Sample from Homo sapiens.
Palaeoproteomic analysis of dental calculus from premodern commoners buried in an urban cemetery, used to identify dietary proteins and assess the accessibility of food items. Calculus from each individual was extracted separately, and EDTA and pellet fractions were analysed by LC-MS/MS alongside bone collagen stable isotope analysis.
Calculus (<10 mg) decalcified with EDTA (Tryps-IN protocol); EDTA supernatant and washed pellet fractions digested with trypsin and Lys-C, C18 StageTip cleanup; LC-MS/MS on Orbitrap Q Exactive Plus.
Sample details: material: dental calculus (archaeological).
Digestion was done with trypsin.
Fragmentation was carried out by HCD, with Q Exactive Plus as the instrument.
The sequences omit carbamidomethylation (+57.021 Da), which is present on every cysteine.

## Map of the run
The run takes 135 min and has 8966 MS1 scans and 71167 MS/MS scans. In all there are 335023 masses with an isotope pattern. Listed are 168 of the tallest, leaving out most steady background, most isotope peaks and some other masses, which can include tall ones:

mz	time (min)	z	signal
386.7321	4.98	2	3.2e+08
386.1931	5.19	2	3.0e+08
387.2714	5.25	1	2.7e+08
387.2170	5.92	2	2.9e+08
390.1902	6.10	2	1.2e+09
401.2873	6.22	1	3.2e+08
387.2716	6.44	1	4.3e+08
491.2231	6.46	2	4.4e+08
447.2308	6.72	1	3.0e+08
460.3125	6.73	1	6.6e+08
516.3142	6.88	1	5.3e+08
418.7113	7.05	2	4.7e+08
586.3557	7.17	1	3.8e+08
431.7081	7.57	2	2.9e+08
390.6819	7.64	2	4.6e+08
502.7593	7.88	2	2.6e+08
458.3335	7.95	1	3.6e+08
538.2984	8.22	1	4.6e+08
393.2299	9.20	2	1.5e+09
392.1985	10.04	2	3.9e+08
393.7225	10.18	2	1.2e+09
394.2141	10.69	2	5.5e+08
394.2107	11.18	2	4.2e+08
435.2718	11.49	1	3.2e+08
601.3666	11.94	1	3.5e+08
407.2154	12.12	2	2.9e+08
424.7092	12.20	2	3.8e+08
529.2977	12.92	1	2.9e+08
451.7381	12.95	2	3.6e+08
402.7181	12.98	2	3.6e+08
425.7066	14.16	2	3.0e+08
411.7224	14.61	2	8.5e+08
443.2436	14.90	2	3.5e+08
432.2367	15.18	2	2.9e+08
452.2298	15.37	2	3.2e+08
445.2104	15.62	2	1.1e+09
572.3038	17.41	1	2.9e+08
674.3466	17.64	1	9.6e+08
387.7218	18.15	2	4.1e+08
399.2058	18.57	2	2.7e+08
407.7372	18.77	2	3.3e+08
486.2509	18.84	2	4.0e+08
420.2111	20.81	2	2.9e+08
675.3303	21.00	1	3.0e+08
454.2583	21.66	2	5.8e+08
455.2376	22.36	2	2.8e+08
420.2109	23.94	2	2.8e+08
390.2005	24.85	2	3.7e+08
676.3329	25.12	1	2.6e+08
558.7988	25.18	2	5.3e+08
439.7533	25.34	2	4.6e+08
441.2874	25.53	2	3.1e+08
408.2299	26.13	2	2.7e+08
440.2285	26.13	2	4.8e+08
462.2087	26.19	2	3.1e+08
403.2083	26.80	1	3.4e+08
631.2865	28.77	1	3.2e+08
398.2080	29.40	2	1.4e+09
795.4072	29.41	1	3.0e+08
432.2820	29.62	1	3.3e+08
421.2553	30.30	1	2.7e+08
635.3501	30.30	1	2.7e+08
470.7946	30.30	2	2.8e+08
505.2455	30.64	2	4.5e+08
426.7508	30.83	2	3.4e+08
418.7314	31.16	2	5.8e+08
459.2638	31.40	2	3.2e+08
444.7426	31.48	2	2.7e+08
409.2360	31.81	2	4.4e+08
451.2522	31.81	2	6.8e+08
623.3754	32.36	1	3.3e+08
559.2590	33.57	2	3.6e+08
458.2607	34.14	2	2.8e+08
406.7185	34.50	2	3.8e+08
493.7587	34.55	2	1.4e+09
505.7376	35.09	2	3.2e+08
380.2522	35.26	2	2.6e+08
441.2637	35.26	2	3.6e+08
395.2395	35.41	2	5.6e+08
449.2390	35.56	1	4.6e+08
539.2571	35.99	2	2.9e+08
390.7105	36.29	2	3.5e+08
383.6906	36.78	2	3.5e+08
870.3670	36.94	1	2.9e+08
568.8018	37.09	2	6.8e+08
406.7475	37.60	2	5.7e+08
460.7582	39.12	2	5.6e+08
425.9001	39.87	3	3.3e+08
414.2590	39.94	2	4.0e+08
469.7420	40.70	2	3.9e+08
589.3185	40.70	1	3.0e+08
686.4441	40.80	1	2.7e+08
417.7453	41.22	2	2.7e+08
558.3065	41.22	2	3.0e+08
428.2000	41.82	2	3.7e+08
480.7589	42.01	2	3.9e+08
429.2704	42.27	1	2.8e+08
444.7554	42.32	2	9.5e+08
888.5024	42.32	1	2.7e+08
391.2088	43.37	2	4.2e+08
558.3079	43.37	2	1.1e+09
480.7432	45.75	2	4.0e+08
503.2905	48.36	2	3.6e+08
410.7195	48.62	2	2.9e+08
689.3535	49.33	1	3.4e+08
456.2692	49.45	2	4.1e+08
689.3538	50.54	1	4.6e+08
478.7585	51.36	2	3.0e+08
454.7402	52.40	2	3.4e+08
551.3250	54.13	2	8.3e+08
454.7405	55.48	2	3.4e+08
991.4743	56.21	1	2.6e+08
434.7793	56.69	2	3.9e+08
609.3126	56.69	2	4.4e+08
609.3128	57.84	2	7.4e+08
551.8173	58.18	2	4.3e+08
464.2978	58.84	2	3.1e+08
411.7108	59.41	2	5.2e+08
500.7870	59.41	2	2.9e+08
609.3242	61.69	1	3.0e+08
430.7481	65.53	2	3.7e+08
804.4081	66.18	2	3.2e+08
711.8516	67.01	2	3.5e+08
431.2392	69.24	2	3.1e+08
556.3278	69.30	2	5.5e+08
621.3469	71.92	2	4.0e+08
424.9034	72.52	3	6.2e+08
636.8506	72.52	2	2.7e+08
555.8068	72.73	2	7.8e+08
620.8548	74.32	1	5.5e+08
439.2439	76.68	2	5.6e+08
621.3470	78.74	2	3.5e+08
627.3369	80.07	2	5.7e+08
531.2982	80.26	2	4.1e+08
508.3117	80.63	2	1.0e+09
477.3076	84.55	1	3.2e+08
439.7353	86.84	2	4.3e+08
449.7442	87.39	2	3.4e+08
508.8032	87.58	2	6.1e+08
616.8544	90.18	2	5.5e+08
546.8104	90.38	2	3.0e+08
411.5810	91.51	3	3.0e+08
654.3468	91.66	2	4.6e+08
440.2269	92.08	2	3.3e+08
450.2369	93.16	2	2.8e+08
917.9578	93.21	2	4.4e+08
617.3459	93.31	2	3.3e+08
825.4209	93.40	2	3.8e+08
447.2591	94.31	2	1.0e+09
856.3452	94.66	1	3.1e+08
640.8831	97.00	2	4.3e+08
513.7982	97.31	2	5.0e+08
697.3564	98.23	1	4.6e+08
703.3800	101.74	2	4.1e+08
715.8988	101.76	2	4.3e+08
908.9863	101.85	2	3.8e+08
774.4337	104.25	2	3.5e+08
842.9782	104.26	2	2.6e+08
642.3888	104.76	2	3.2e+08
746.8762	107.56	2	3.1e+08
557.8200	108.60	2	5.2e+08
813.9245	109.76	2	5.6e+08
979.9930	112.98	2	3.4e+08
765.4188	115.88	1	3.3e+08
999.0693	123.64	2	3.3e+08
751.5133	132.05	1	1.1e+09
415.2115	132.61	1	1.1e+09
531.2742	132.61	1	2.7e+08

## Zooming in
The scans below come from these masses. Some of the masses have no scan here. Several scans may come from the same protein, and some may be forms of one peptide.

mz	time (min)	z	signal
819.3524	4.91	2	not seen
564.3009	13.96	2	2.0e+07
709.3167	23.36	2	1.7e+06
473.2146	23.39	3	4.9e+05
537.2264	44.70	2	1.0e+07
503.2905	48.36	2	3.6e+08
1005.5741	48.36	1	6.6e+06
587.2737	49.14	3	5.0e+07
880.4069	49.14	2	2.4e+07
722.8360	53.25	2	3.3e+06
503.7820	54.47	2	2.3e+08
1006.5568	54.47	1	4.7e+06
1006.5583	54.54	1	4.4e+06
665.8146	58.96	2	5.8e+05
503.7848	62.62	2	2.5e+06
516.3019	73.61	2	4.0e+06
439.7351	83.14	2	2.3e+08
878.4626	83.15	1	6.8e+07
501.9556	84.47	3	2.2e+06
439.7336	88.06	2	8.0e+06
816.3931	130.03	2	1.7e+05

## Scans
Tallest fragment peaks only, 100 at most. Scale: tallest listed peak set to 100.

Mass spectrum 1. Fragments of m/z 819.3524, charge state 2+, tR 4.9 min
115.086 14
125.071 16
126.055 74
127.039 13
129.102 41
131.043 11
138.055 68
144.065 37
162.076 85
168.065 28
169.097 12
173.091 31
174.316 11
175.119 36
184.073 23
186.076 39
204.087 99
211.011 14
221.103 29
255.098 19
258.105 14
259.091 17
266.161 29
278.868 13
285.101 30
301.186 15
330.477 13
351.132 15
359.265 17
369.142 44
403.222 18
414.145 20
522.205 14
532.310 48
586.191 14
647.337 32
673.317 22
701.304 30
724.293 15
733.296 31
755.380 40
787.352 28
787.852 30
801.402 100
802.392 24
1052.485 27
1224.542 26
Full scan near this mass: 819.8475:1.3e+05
Fragment annotation:
ion	m/z
y2+	173.091
y3+	301.186
y10+	1052.485
y12+	1224.542
b2+	285.101
b3+	414.145
b5+	586.191
b13++	733.296
b2-CH4SO+	221.103
b13-H2O++	724.293
Proposed peptides:
- M(ox)HEGDEGPGHHHKPG, 0.45

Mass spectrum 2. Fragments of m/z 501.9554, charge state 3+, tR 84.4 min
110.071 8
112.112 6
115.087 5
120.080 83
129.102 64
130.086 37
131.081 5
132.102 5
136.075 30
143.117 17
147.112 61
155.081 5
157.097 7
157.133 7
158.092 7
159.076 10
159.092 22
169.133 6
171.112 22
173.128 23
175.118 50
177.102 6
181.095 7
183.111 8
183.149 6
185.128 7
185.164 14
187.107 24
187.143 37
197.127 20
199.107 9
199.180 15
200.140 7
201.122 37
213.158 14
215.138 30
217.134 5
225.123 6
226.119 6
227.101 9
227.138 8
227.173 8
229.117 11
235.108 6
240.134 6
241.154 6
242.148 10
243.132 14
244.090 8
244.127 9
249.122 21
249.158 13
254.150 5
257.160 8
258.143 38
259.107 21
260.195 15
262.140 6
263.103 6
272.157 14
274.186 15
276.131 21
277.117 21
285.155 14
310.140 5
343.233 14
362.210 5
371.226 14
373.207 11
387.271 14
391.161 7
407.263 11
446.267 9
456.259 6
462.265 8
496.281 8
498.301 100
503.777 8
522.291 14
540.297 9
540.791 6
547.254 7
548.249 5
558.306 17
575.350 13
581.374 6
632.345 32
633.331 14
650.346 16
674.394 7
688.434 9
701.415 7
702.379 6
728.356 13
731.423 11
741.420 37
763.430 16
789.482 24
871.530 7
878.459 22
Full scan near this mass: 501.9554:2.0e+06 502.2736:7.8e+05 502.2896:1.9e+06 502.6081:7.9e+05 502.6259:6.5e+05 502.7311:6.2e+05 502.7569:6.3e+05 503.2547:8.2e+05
Fragment annotation:
ion	m/z
y1+	147.112
y2+	260.195
y3+	407.263
y4+	522.291
y5+	650.346
y6+	763.430
y7+	878.459
y8++	503.777
b2+	243.132
b4+	498.301
b6+	741.420
y1-H2O+	129.102
y1-NH3+	130.086
b2-H2O+	225.123
b6-H2O++	362.210
b9-H2O++	540.297
b9-NH3++	540.791
a2+	215.138
p-NH3+++	496.281
internal QN(deam)F	391.161
imm F	120.080
Proposed peptides:
- ELVRKDLQN(deam)FLK, 0.98

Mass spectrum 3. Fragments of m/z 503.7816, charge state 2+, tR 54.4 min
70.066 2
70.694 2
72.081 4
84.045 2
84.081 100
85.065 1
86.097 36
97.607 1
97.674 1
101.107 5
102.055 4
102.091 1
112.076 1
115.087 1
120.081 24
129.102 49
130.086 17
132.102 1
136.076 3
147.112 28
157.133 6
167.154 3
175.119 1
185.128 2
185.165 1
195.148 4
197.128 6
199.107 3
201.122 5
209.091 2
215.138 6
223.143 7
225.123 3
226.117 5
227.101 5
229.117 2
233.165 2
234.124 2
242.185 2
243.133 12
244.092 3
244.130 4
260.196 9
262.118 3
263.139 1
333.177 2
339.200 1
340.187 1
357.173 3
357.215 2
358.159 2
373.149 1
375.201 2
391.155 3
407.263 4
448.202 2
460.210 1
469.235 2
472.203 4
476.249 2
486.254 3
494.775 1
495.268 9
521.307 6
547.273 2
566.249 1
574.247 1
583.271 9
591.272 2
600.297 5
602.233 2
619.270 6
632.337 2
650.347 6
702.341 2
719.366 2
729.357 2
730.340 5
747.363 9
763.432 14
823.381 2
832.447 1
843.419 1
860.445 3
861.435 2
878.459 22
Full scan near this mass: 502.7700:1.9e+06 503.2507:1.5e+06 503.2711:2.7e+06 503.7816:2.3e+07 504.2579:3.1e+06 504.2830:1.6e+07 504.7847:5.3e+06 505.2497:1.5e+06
Relative to scan 2, the neutral mass is about 497.30 Da lighter. The peaks in common include scan 2's y1+, y2+, y3+, y5+, y6+ and y7+. Moved by the same mass: scan 2's b6+ to 244.130 (b2+ here).
Fragment annotation:
ion	m/z
y1+	147.112
y2+	260.196
y3+	407.263
y4+	521.307
y5+	650.347
y6+	763.432
y7+	878.459
b2+	244.130
b3+	357.215
b4+	486.254
b5+	600.297
b6+	747.363
b7+	860.445
y1-H2O+	129.102
y1-NH3+	130.086
y2-H2O+	242.185
y7-NH3+	861.435
b2-H2O+	226.117
b2-NH3+	227.101
b3-H2O+	339.200
b3-NH3+	340.187
b5-NH3+	583.271
b6-H2O+	729.357
b6-NH3+	730.340
b7-NH3+	843.419
a1+	101.107
a6+	719.366
a7+	832.447
p-H2O++	494.775
p-NH3++	495.268
internal DL-CO	201.122
internal LQ(deam)-CO	215.138
internal DL	229.117
internal NF-CO	234.124
internal LQ(deam)	243.133
internal Q(deam)N	244.092
internal NF	262.118
internal LQ(deam)N	357.173
internal DLQ(deam)	358.159
internal NFL	375.201
internal DLQ(deam)N	472.203
imm K-NH3	84.081
imm L/I	86.097
imm F	120.081
Proposed peptides:
- KDLQ(deam)NFLK, 0.99

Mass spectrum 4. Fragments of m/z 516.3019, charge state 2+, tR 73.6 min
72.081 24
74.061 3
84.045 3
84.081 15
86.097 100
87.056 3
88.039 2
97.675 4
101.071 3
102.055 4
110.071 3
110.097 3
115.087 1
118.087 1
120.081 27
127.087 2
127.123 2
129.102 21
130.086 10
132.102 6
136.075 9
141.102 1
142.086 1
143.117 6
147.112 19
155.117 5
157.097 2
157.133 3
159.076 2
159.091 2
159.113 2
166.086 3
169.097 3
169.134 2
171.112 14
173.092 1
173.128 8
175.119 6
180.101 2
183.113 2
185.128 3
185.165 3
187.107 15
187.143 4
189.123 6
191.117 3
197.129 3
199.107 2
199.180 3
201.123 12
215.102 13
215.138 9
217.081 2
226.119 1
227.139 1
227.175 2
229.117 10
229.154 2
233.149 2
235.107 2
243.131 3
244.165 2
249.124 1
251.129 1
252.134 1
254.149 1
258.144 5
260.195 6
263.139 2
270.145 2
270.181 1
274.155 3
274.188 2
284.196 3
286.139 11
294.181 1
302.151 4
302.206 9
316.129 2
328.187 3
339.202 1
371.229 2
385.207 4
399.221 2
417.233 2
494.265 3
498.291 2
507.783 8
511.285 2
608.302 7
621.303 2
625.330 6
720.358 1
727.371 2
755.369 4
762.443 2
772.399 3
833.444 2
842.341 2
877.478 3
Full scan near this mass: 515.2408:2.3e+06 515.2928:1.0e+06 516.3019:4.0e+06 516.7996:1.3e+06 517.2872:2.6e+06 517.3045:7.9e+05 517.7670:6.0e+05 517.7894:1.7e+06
Against scan 3, this peptide measures about 25.04 Da heavier. The peaks in common include that scan's y1+ and y2+. Moved by the same mass: scan 3's b4+ to 511.285, b5+ to 625.330, b6+ to 772.399.
Fragment annotation:
ion	m/z
y1+	147.112
y2+	260.195
y6+	762.443
y7+	877.478
b1+	155.117
b2+	270.145
b4+	511.285
b5+	625.330
b6+	772.399
y1-H2O+	129.102
y1-NH3+	130.086
b2-H2O+	252.134
b4-NH3+	494.265
b5-NH3+	608.302
b6-NH3+	755.369
a1+	127.123
p-NH3++	507.783
imm Q-NH3	84.045
imm K-NH3	84.081
imm L/I	86.097
imm N	87.056
imm D	88.039
imm Q	101.071
imm F	120.081
Proposed peptides:
- (+26)-KDLQNFLK, 0.85

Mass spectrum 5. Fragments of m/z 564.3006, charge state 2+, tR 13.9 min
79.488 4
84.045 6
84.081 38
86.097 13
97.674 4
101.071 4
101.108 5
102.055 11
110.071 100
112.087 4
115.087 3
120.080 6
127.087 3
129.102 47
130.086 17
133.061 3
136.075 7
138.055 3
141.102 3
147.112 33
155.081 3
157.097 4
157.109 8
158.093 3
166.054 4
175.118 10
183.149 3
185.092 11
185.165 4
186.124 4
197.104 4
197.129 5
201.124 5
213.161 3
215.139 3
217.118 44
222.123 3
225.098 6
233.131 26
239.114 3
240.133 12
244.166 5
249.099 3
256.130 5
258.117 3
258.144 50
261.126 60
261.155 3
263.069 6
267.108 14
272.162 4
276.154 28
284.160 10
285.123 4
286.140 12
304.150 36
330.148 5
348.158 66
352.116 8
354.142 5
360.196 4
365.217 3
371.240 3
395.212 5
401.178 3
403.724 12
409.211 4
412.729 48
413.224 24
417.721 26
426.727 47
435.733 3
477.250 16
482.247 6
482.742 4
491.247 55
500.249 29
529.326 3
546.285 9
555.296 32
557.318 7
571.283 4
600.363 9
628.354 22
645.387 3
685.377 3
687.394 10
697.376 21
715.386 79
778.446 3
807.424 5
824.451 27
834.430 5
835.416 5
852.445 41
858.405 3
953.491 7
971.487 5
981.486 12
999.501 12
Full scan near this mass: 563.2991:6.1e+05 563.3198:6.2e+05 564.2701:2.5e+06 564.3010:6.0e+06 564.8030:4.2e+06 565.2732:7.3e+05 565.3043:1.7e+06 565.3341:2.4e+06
Fragment annotation:
ion	m/z
y1+	147.112
y2+	276.154
y4+	500.249
y5+	571.283
y7+	858.405
y8+	971.487
b3+	371.240
b4+	557.318
b5+	628.354
b6+	715.386
b7+	852.445
b7++	426.727
b8+	981.486
b8++	491.247
y1-H2O+	129.102
y1-NH3+	130.086
y2-H2O+	258.144
b6-H2O+	697.376
b7-H2O+	834.430
b7-NH3+	835.416
b7-H2O++	417.721
b8-H2O++	482.247
a4+	529.326
a5+	600.363
a6+	687.394
a7+	824.451
a8+	953.491
p-H2O++	555.296
internal SH-CO	197.104
internal LT-H2O	197.129
internal LT	215.139
internal SH	225.098
internal HE-CO	239.114
internal HE-H2O	249.099
internal HE	267.108
internal SHE	354.142
imm E-H2O	84.045
imm K-NH3	84.081
imm L/I	86.097
imm K	101.108
imm E	102.055
imm H	110.071
imm R-NH3	112.087
Proposed peptides:
- RLTWASHEK, 0.99

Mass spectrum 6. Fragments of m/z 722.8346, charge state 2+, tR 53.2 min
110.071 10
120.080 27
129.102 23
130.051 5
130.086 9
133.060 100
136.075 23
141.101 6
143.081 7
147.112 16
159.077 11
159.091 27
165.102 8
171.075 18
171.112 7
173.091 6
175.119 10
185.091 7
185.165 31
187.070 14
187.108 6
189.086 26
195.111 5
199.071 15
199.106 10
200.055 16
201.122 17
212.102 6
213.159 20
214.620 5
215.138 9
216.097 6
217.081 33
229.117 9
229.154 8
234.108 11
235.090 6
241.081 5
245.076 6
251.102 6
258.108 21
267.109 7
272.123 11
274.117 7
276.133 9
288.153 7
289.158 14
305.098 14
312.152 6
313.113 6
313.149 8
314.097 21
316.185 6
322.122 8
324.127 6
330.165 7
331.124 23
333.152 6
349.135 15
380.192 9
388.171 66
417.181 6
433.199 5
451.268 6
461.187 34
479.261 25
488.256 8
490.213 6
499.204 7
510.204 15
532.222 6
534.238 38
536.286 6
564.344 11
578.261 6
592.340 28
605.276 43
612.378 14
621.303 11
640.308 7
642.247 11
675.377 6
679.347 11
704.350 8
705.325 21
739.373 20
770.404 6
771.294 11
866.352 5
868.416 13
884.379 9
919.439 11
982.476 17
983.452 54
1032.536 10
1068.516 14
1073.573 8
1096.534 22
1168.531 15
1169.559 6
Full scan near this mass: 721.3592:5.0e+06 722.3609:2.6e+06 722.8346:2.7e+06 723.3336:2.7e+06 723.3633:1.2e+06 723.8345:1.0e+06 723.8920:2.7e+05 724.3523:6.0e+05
Fragment annotation:
ion	m/z
y1+	133.060
y2+	234.108
y3+	349.135
b2+	213.159
b4+	479.261
b5+	592.340
b6+	739.373
b7+	868.416
b8+	983.452
b9+	1096.534
y2-H2O+	216.097
y2-NH3+	217.081
y3-H2O+	331.124
b6-CH4SO+	675.377
b9-CH4SO+	1032.536
a2+	185.165
a4+	451.268
internal LDT-H2O	312.152
internal LDT	330.165
internal IEH	380.192
imm H	110.071
Proposed peptides:
- VIEHIM(ox)EDLDTN, 0.99

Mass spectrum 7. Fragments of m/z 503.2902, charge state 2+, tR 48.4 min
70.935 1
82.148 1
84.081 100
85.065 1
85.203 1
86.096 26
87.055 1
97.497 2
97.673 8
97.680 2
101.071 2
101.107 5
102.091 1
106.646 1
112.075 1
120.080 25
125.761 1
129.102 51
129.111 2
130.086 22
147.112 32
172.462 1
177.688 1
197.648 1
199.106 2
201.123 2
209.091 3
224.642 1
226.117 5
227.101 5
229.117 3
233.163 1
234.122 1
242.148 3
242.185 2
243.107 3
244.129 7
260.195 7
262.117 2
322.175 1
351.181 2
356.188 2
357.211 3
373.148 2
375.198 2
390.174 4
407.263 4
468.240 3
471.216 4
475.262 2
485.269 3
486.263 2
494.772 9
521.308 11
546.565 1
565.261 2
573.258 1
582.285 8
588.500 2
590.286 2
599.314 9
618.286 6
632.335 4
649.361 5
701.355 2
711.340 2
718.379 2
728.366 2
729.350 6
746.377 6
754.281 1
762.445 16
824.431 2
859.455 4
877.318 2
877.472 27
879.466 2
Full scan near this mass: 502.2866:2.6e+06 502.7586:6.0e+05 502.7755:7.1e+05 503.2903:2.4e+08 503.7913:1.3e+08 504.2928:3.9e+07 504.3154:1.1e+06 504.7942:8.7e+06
Against scan 3, this peptide measures about 0.98 Da lighter. Shared peaks include that scan's b2+, b3+, y1+, y2+, y3+ and y4+. Moved by the same mass: that scan's b4+ to 485.269, b5+ to 599.314, b6+ to 746.377, b7+ to 859.455, y5+ to 649.361.
Fragment annotation:
ion	m/z
y1+	147.112
y2+	260.195
y3+	407.263
y4+	521.308
y5+	649.361
y6+	762.445
y7+	877.472
b2+	244.129
b3+	357.211
b4+	485.269
b5+	599.314
b6+	746.377
b7+	859.455
y1-H2O+	129.102
y1-NH3+	130.086
y2-H2O+	242.185
y5-NH3+	632.335
b2-H2O+	226.117
b2-NH3+	227.101
b4-NH3+	468.240
b5-NH3+	582.285
b6-H2O+	728.366
b6-NH3+	729.350
a1+	101.107
a6+	718.379
p-NH3++	494.772
internal DL-CO	201.123
internal DL	229.117
internal NF-CO	234.122
internal LQ	242.148
internal QN	243.107
internal NF	262.117
internal LQN	356.188
internal NFL	375.198
internal QNF	390.174
internal DLQN	471.216
imm K-NH3	84.081
imm L/I	86.096
imm N	87.055
imm Q	101.071
imm F	120.080
Proposed peptides:
- KDLQNFLK, 0.99

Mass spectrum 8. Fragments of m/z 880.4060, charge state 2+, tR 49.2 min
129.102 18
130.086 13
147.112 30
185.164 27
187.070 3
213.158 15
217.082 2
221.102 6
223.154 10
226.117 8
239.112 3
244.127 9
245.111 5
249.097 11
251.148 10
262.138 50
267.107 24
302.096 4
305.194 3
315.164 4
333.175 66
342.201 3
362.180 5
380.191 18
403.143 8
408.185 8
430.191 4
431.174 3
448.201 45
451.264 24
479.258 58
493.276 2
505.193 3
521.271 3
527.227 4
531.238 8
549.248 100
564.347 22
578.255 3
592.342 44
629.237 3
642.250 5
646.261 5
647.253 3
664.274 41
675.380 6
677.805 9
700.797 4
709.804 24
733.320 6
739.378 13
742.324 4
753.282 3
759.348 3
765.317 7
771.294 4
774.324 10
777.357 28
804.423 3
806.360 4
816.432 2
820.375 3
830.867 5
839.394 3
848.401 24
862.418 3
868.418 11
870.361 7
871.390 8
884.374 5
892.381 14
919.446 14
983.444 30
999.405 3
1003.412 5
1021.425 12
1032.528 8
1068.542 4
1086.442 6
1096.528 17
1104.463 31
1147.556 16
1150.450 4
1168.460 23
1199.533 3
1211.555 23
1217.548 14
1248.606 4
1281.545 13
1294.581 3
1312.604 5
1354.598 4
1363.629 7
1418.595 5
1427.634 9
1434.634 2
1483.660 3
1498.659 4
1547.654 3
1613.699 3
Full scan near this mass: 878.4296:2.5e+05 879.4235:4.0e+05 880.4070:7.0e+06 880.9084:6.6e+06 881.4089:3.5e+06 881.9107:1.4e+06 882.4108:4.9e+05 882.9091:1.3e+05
Relative to scan 6, this peptide measures about 315.14 Da heavier. The peaks in common include scan 6's b2+, b4+, b5+, b6+, b7+, b8+ and b9+. Moved by the same mass: that scan's y1+ to 448.201 (y4+ here), y2+ to 549.248 (y5+ here), y3+ to 664.274 (y6+ here).
Fragment annotation:
ion	m/z
y1+	147.112
y2+	262.138
y3+	333.175
y4+	448.201
y5+	549.248
y6+	664.274
y7+	777.357
y8+	892.381
y9+	1021.425
y10+	1168.460
y11+	1281.545
y12+	1418.595
y12++	709.804
y13+	1547.654
y13++	774.324
y14++	830.867
b2+	213.158
b3+	342.201
b4+	479.258
b5+	592.342
b6+	739.378
b7+	868.418
b8+	983.444
b9+	1096.528
b10+	1211.555
b11+	1312.604
b12+	1427.634
b13+	1498.659
b14+	1613.699
y1-H2O+	129.102
y1-NH3+	130.086
y2-H2O+	244.127
y2-NH3+	245.111
y3-H2O+	315.164
y4-H2O+	430.191
y4-NH3+	431.174
y5-H2O+	531.238
y6-H2O+	646.261
y6-NH3+	647.253
y7-H2O+	759.348
y9-H2O+	1003.412
y10-CH4SO+	1104.463
y10-H2O+	1150.450
y11-CH4SO+	1217.548
y12-CH4SO+	1354.598
y12-CH4SO++	677.805
y12-H2O++	700.797
y13-CH4SO++	742.324
y13-H2O++	765.317
b6-CH4SO+	675.380
b7-CH4SO+	804.423
b8-CH4SO+	919.446
b9-CH4SO+	1032.528
b10-CH4SO+	1147.556
b11-CH4SO+	1248.606
b11-H2O+	1294.581
b12-CH4SO+	1363.629
a2+	185.164
a4+	451.264
a5+	564.347
p-CH4SO++	848.401
p-H2O++	871.390
internal N(deam)A	187.070
internal DT	217.082
internal HI-CO	223.154
internal EH-CO	239.112
internal EH-H2O	249.097
internal HI	251.148
internal EH	267.107
internal N(deam)AD	302.096
internal IEH-H2O	362.180
internal IEH	380.191
internal DTN(deam)A	403.143
internal IEHI	493.276
internal IM(ox)ED	505.193
internal EHIM(ox)	527.227
Proposed peptides:
- VIEHIM(ox)EDLDTN(deam)ADK, 0.99

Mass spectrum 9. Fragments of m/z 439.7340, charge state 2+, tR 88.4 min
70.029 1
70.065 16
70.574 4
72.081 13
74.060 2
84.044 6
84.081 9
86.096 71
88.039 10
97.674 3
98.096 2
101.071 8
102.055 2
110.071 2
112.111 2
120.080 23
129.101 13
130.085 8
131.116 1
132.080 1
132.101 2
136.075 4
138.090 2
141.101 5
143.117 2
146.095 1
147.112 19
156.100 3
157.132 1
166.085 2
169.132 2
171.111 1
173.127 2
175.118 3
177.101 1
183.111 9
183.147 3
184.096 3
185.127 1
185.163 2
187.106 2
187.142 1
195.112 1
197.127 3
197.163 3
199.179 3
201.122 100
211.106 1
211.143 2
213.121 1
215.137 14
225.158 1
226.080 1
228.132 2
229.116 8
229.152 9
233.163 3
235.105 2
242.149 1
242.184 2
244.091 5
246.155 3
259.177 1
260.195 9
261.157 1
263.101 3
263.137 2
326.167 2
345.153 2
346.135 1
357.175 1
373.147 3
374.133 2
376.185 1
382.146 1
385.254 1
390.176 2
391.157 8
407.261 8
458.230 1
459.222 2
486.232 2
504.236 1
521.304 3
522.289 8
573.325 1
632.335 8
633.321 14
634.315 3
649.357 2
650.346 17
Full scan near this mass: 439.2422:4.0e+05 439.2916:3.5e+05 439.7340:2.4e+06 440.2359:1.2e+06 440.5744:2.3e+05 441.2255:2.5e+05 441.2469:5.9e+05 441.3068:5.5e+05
Relative to scan 3, this peptide measures about 128.10 Da lighter. Shared peaks include scan 3's y1+, y2+, y3+ and y5+. Moved by the same mass: that scan's b3+ to 229.116 (b2+ here).
Fragment annotation:
ion	m/z
y1+	147.112
y2+	260.195
y3+	407.261
y4+	522.289
y5+	650.346
b2+	229.116
b3+	357.175
y1-H2O+	129.101
y1-NH3+	130.085
y2-H2O+	242.184
y5-NH3+	633.321
b2-H2O+	211.106
a1+	88.039
a2+	201.122
internal FL-CO	233.163
internal N(deam)F-CO	235.105
internal LQ	242.149
internal QN(deam)	244.091
internal FL	261.157
internal N(deam)F	263.101
internal N(deam)FL	376.185
internal QN(deam)F	391.157
imm Q-NH3	84.044
imm K-NH3	84.081
imm L/I	86.096
imm Q	101.071
imm F	120.080
Proposed peptides:
- DLQN(deam)FLK, 0.95

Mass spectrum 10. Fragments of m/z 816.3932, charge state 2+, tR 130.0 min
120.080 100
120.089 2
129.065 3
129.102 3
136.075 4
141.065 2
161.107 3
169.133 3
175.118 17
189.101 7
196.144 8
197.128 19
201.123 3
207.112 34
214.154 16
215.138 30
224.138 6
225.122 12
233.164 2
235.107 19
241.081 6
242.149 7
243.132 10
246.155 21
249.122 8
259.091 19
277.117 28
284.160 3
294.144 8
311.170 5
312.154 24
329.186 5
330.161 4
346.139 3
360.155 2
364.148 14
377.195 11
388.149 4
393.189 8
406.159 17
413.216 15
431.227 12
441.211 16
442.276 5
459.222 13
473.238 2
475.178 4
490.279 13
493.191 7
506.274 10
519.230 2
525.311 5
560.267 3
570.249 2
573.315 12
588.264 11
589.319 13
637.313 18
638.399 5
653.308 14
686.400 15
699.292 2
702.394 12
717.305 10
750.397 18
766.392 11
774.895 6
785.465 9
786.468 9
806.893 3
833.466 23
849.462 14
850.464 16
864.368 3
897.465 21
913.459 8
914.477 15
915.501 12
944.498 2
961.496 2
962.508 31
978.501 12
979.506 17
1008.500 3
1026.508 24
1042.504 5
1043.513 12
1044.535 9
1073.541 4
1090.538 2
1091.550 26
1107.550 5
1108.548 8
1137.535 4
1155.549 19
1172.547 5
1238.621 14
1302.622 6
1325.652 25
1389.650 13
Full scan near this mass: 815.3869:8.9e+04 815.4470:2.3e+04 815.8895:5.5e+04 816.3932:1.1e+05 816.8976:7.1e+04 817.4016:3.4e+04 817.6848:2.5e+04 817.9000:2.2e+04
Fragment annotation:
ion	m/z
y1+	175.118
y2+	246.155
y3+	377.195
y4+	490.279
y5+	637.313
y6+	750.397
y7+	897.465
y8+	1026.508
y9+	1155.549
y10+	1302.622
y11+	1389.650
b2+	242.149
y5-CH4SO+	573.315
y6-CH4SO+	686.400
y7-CH4SO+	833.466
y8-CH4SO+	962.508
y8-H2O+	1008.500
y9-CH4SO+	1091.550
y9-H2O+	1137.535
y10-CH4SO+	1238.621
y11-CH4SO+	1325.652
b2-H2O+	224.138
b2-NH3+	225.122
b3-H2O+	311.170
b3-NH3+	312.154
b4-NH3+	459.222
b5-NH3+	588.264
b6-NH3+	717.305
b7-NH3+	864.368
a2+	214.154
p-H2O++	806.893
internal SFE-H2O	346.139
internal SFE	364.148
internal FEE-H2O	388.149
internal FEE	406.159
internal SFEE	493.191
imm F	120.080
Proposed peptides:
- QLSFEEFIM(ox)LMAR picked at isotope +1, 0.35
- Q(deam)LSFEEFIMLM(ox)AR, 0.30
- Q(deam)LSFEEFIM(ox)LMAR, 0.25

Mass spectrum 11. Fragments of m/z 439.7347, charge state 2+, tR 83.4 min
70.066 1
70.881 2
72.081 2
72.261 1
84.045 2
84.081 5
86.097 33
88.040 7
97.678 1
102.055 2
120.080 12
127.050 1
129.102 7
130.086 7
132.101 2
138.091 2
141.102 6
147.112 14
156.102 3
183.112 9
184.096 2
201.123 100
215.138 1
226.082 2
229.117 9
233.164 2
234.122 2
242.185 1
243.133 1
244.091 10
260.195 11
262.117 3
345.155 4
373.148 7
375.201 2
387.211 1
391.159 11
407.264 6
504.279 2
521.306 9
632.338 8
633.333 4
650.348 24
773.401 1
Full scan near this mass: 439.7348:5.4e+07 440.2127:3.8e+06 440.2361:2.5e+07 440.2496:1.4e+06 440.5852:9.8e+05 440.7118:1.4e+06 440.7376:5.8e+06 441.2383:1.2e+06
The same precursor as scan 9, but 5 min earlier. A modification may sit on another residue here, which would move the fragments between the two sites. The peaks in common include that scan's b2+, y1+, y2+, y3+ and y5+.
Fragment annotation:
ion	m/z
y1+	147.112
y2+	260.195
y3+	407.264
y4+	521.306
y5+	650.348
b2+	229.117
y1-H2O+	129.102
y1-NH3+	130.086
y2-H2O+	242.185
y4-NH3+	504.279
a1+	88.040
a2+	201.123
internal LQ(deam)-CO	215.138
internal NF-CO	234.122
internal LQ(deam)	243.133
internal Q(deam)N	244.091
internal NF	262.117
internal NFL	375.201
internal Q(deam)NF	391.159
imm K-NH3	84.081
imm L/I	86.097
imm F	120.080
Proposed peptides:
- DLQ(deam)NFLK, 0.95

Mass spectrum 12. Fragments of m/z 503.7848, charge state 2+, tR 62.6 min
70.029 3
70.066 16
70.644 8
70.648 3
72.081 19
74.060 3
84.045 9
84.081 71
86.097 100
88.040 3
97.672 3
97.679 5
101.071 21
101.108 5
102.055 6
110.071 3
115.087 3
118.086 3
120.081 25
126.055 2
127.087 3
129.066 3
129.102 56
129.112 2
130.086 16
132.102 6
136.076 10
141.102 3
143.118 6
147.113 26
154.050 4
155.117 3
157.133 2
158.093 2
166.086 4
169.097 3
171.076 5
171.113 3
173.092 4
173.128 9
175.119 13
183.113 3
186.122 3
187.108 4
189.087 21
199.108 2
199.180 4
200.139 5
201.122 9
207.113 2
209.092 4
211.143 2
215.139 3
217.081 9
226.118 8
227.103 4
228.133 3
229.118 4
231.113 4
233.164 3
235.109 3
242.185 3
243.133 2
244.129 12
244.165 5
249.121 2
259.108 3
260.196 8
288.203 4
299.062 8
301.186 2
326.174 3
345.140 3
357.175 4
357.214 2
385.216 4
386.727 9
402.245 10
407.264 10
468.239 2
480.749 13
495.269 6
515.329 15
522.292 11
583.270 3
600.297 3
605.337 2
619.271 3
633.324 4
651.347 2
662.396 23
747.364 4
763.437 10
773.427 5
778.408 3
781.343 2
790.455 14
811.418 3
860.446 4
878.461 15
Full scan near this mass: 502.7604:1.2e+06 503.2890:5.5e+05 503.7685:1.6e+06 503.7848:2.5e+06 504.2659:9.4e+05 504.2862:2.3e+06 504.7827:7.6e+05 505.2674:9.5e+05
Same precursor as scan 3, but 8 min later. A modification may sit on another residue here, which would move the fragments between the two sites. Shared peaks include that scan's b5+, b6+, b7+, y1+, y2+, y3+, y6+ and y7+.
Fragment annotation:
ion	m/z
y1+	147.113
y2+	260.196
y3+	407.264
y4+	522.292
y6+	763.437
y7+	878.461
b2+	244.129
b3+	357.214
b5+	600.297
b6+	747.364
b7+	860.446
y1-H2O+	129.102
y1-NH3+	130.086
y2-H2O+	242.185
y5-NH3+	633.324
b2-H2O+	226.118
b2-NH3+	227.103
b4-NH3+	468.239
b5-NH3+	583.270
a1+	101.108
p-NH3++	495.269
internal DLQ	357.175
imm Q-NH3	84.045
imm K-NH3	84.081
imm L/I	86.097
imm D	88.040
imm Q	101.071
imm F	120.081
Proposed peptides:
- KDLQN(deam)FLK, 0.95

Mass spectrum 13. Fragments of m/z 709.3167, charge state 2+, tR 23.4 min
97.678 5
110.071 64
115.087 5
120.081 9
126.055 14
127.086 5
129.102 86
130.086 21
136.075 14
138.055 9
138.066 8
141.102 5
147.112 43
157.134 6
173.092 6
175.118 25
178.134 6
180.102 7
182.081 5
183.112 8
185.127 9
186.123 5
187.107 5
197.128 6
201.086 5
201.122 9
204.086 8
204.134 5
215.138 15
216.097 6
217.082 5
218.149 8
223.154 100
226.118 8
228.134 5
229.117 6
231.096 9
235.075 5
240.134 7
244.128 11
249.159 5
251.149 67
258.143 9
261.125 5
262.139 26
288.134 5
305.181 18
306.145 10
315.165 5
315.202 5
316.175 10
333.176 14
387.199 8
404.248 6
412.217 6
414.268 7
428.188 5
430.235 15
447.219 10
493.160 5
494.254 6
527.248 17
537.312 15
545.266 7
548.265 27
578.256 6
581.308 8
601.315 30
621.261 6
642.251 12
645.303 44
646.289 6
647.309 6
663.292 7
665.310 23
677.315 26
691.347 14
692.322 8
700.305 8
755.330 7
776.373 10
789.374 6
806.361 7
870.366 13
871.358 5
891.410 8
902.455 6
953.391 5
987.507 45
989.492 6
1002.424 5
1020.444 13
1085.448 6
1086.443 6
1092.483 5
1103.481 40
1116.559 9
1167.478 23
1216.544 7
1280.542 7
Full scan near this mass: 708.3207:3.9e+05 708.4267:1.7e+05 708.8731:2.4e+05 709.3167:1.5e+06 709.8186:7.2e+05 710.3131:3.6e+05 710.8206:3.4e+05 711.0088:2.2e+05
Against scan 8, this peptide measures about 342.18 Da lighter. Recurring here: scan 8's y1+, y2+ and y3+. Shifted by that mass: scan 8's b12+ to 1085.448 (b9+ here).
Fragment annotation:
ion	m/z
y1+	147.112
y2+	262.139
y3+	333.176
y4+	447.219
y5+	548.265
y6+	663.292
y7+	776.373
y8+	891.410
y9+	1020.444
y10+	1167.478
b2+	251.149
b5+	642.251
b6+	755.330
b7+	870.366
b9+	1085.448
y1-H2O+	129.102
y1-NH3+	130.086
y2-H2O+	244.128
y3-H2O+	315.165
y9-H2O+	1002.424
y10-CH4SO+	1103.481
b5-CH4SO+	578.256
b7-CH4SO+	806.361
b8-H2O+	953.391
a2+	223.154
p-CH4SO++	677.315
p-H2O++	700.305
imm H	110.071
b9+ isotope	1086.443
Proposed peptides:
- HIM(ox)EDLDTNADK, 0.99

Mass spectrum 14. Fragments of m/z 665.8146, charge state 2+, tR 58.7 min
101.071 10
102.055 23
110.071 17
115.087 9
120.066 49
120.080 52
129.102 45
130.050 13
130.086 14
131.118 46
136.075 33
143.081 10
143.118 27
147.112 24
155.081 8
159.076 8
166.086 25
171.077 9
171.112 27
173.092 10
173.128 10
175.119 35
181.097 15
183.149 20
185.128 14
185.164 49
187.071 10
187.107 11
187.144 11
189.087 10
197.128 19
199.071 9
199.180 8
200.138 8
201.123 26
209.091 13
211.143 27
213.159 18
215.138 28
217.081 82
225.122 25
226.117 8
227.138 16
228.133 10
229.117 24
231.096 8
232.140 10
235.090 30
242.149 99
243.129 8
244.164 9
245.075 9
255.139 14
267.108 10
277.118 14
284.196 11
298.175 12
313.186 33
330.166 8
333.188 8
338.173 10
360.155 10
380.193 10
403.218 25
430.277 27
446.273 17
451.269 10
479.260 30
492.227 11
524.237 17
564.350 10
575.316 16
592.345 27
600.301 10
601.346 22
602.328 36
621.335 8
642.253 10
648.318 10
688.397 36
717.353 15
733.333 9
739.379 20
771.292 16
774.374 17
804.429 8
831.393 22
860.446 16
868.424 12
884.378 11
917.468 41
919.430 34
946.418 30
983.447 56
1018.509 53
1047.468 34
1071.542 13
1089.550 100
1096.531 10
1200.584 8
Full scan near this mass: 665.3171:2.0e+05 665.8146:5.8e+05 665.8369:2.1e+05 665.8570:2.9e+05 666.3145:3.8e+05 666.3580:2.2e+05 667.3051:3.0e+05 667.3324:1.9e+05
Relative to scan 6, this peptide measures about 114.04 Da lighter. Shared peaks include that scan's b2+, b4+, b5+, b6+, b7+, b8+ and b9+. Moved by the same mass: that scan's y2+ to 120.066 (y1+ here), y3+ to 235.090 (y2+ here).
Fragment annotation:
ion	m/z
y1+	120.066
y2+	235.090
b2+	213.159
b4+	479.260
b5+	592.345
b6+	739.379
b7+	868.424
b8+	983.447
b8++	492.227
b9+	1096.531
y1-H2O+	102.055
y2-H2O+	217.081
y3-H2O+	330.166
b7-CH4SO+	804.429
a2+	185.164
a4+	451.269
a5+	564.350
internal IEH	380.193
imm H	110.071
Proposed peptides:
- VIEHIM(ox)EDLDT, 0.99

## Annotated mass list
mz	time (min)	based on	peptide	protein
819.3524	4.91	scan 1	M(ox)HEGDEGPGHHHKPG (only a guess)	S100A9, if the peptide is right
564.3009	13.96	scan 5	RLTWASHEK	S100A9
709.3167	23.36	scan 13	HIM(ox)EDLDTNADK	S100A9
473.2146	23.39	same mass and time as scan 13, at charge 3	HIM(ox)EDLDTNADK	S100A9
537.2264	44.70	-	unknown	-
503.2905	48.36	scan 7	KDLQNFLK	S100A9
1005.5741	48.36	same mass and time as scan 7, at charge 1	KDLQNFLK	S100A9
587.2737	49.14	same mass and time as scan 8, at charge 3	VIEHIM(ox)EDLDTN(deam)ADK	S100A9
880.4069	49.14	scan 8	VIEHIM(ox)EDLDTN(deam)ADK	S100A9
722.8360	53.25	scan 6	VIEHIM(ox)EDLDTN	S100A9
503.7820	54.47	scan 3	KDLQ(deam)NFLK	S100A9
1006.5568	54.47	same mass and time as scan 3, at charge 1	KDLQ(deam)NFLK	S100A9
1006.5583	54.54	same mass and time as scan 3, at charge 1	KDLQ(deam)NFLK	S100A9
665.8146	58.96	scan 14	VIEHIM(ox)EDLDT	S100A9
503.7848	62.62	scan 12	KDLQN(deam)FLK	S100A9
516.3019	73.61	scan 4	(+26)-KDLQNFLK	S100A9
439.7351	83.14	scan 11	DLQ(deam)NFLK	S100A9
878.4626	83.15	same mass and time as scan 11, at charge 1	DLQ(deam)NFLK	S100A9
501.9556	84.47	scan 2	ELVRKDLQN(deam)FLK	S100A9
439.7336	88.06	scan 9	DLQN(deam)FLK	S100A9
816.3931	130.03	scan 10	QLSFEEFIM(ox)LMAR picked at isotope +1 (modification uncertain)	S100A9

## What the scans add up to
- Scans 2, 3, 4, 5, 6, 7, 8, 9, 10, 11, 12, 13 and 14: 9 peptides of Protein S100-A9 (S100A9, P06702). These scans cover residues 39-50 and 58-93 of its 114 residues. Scan 1 may belong here too.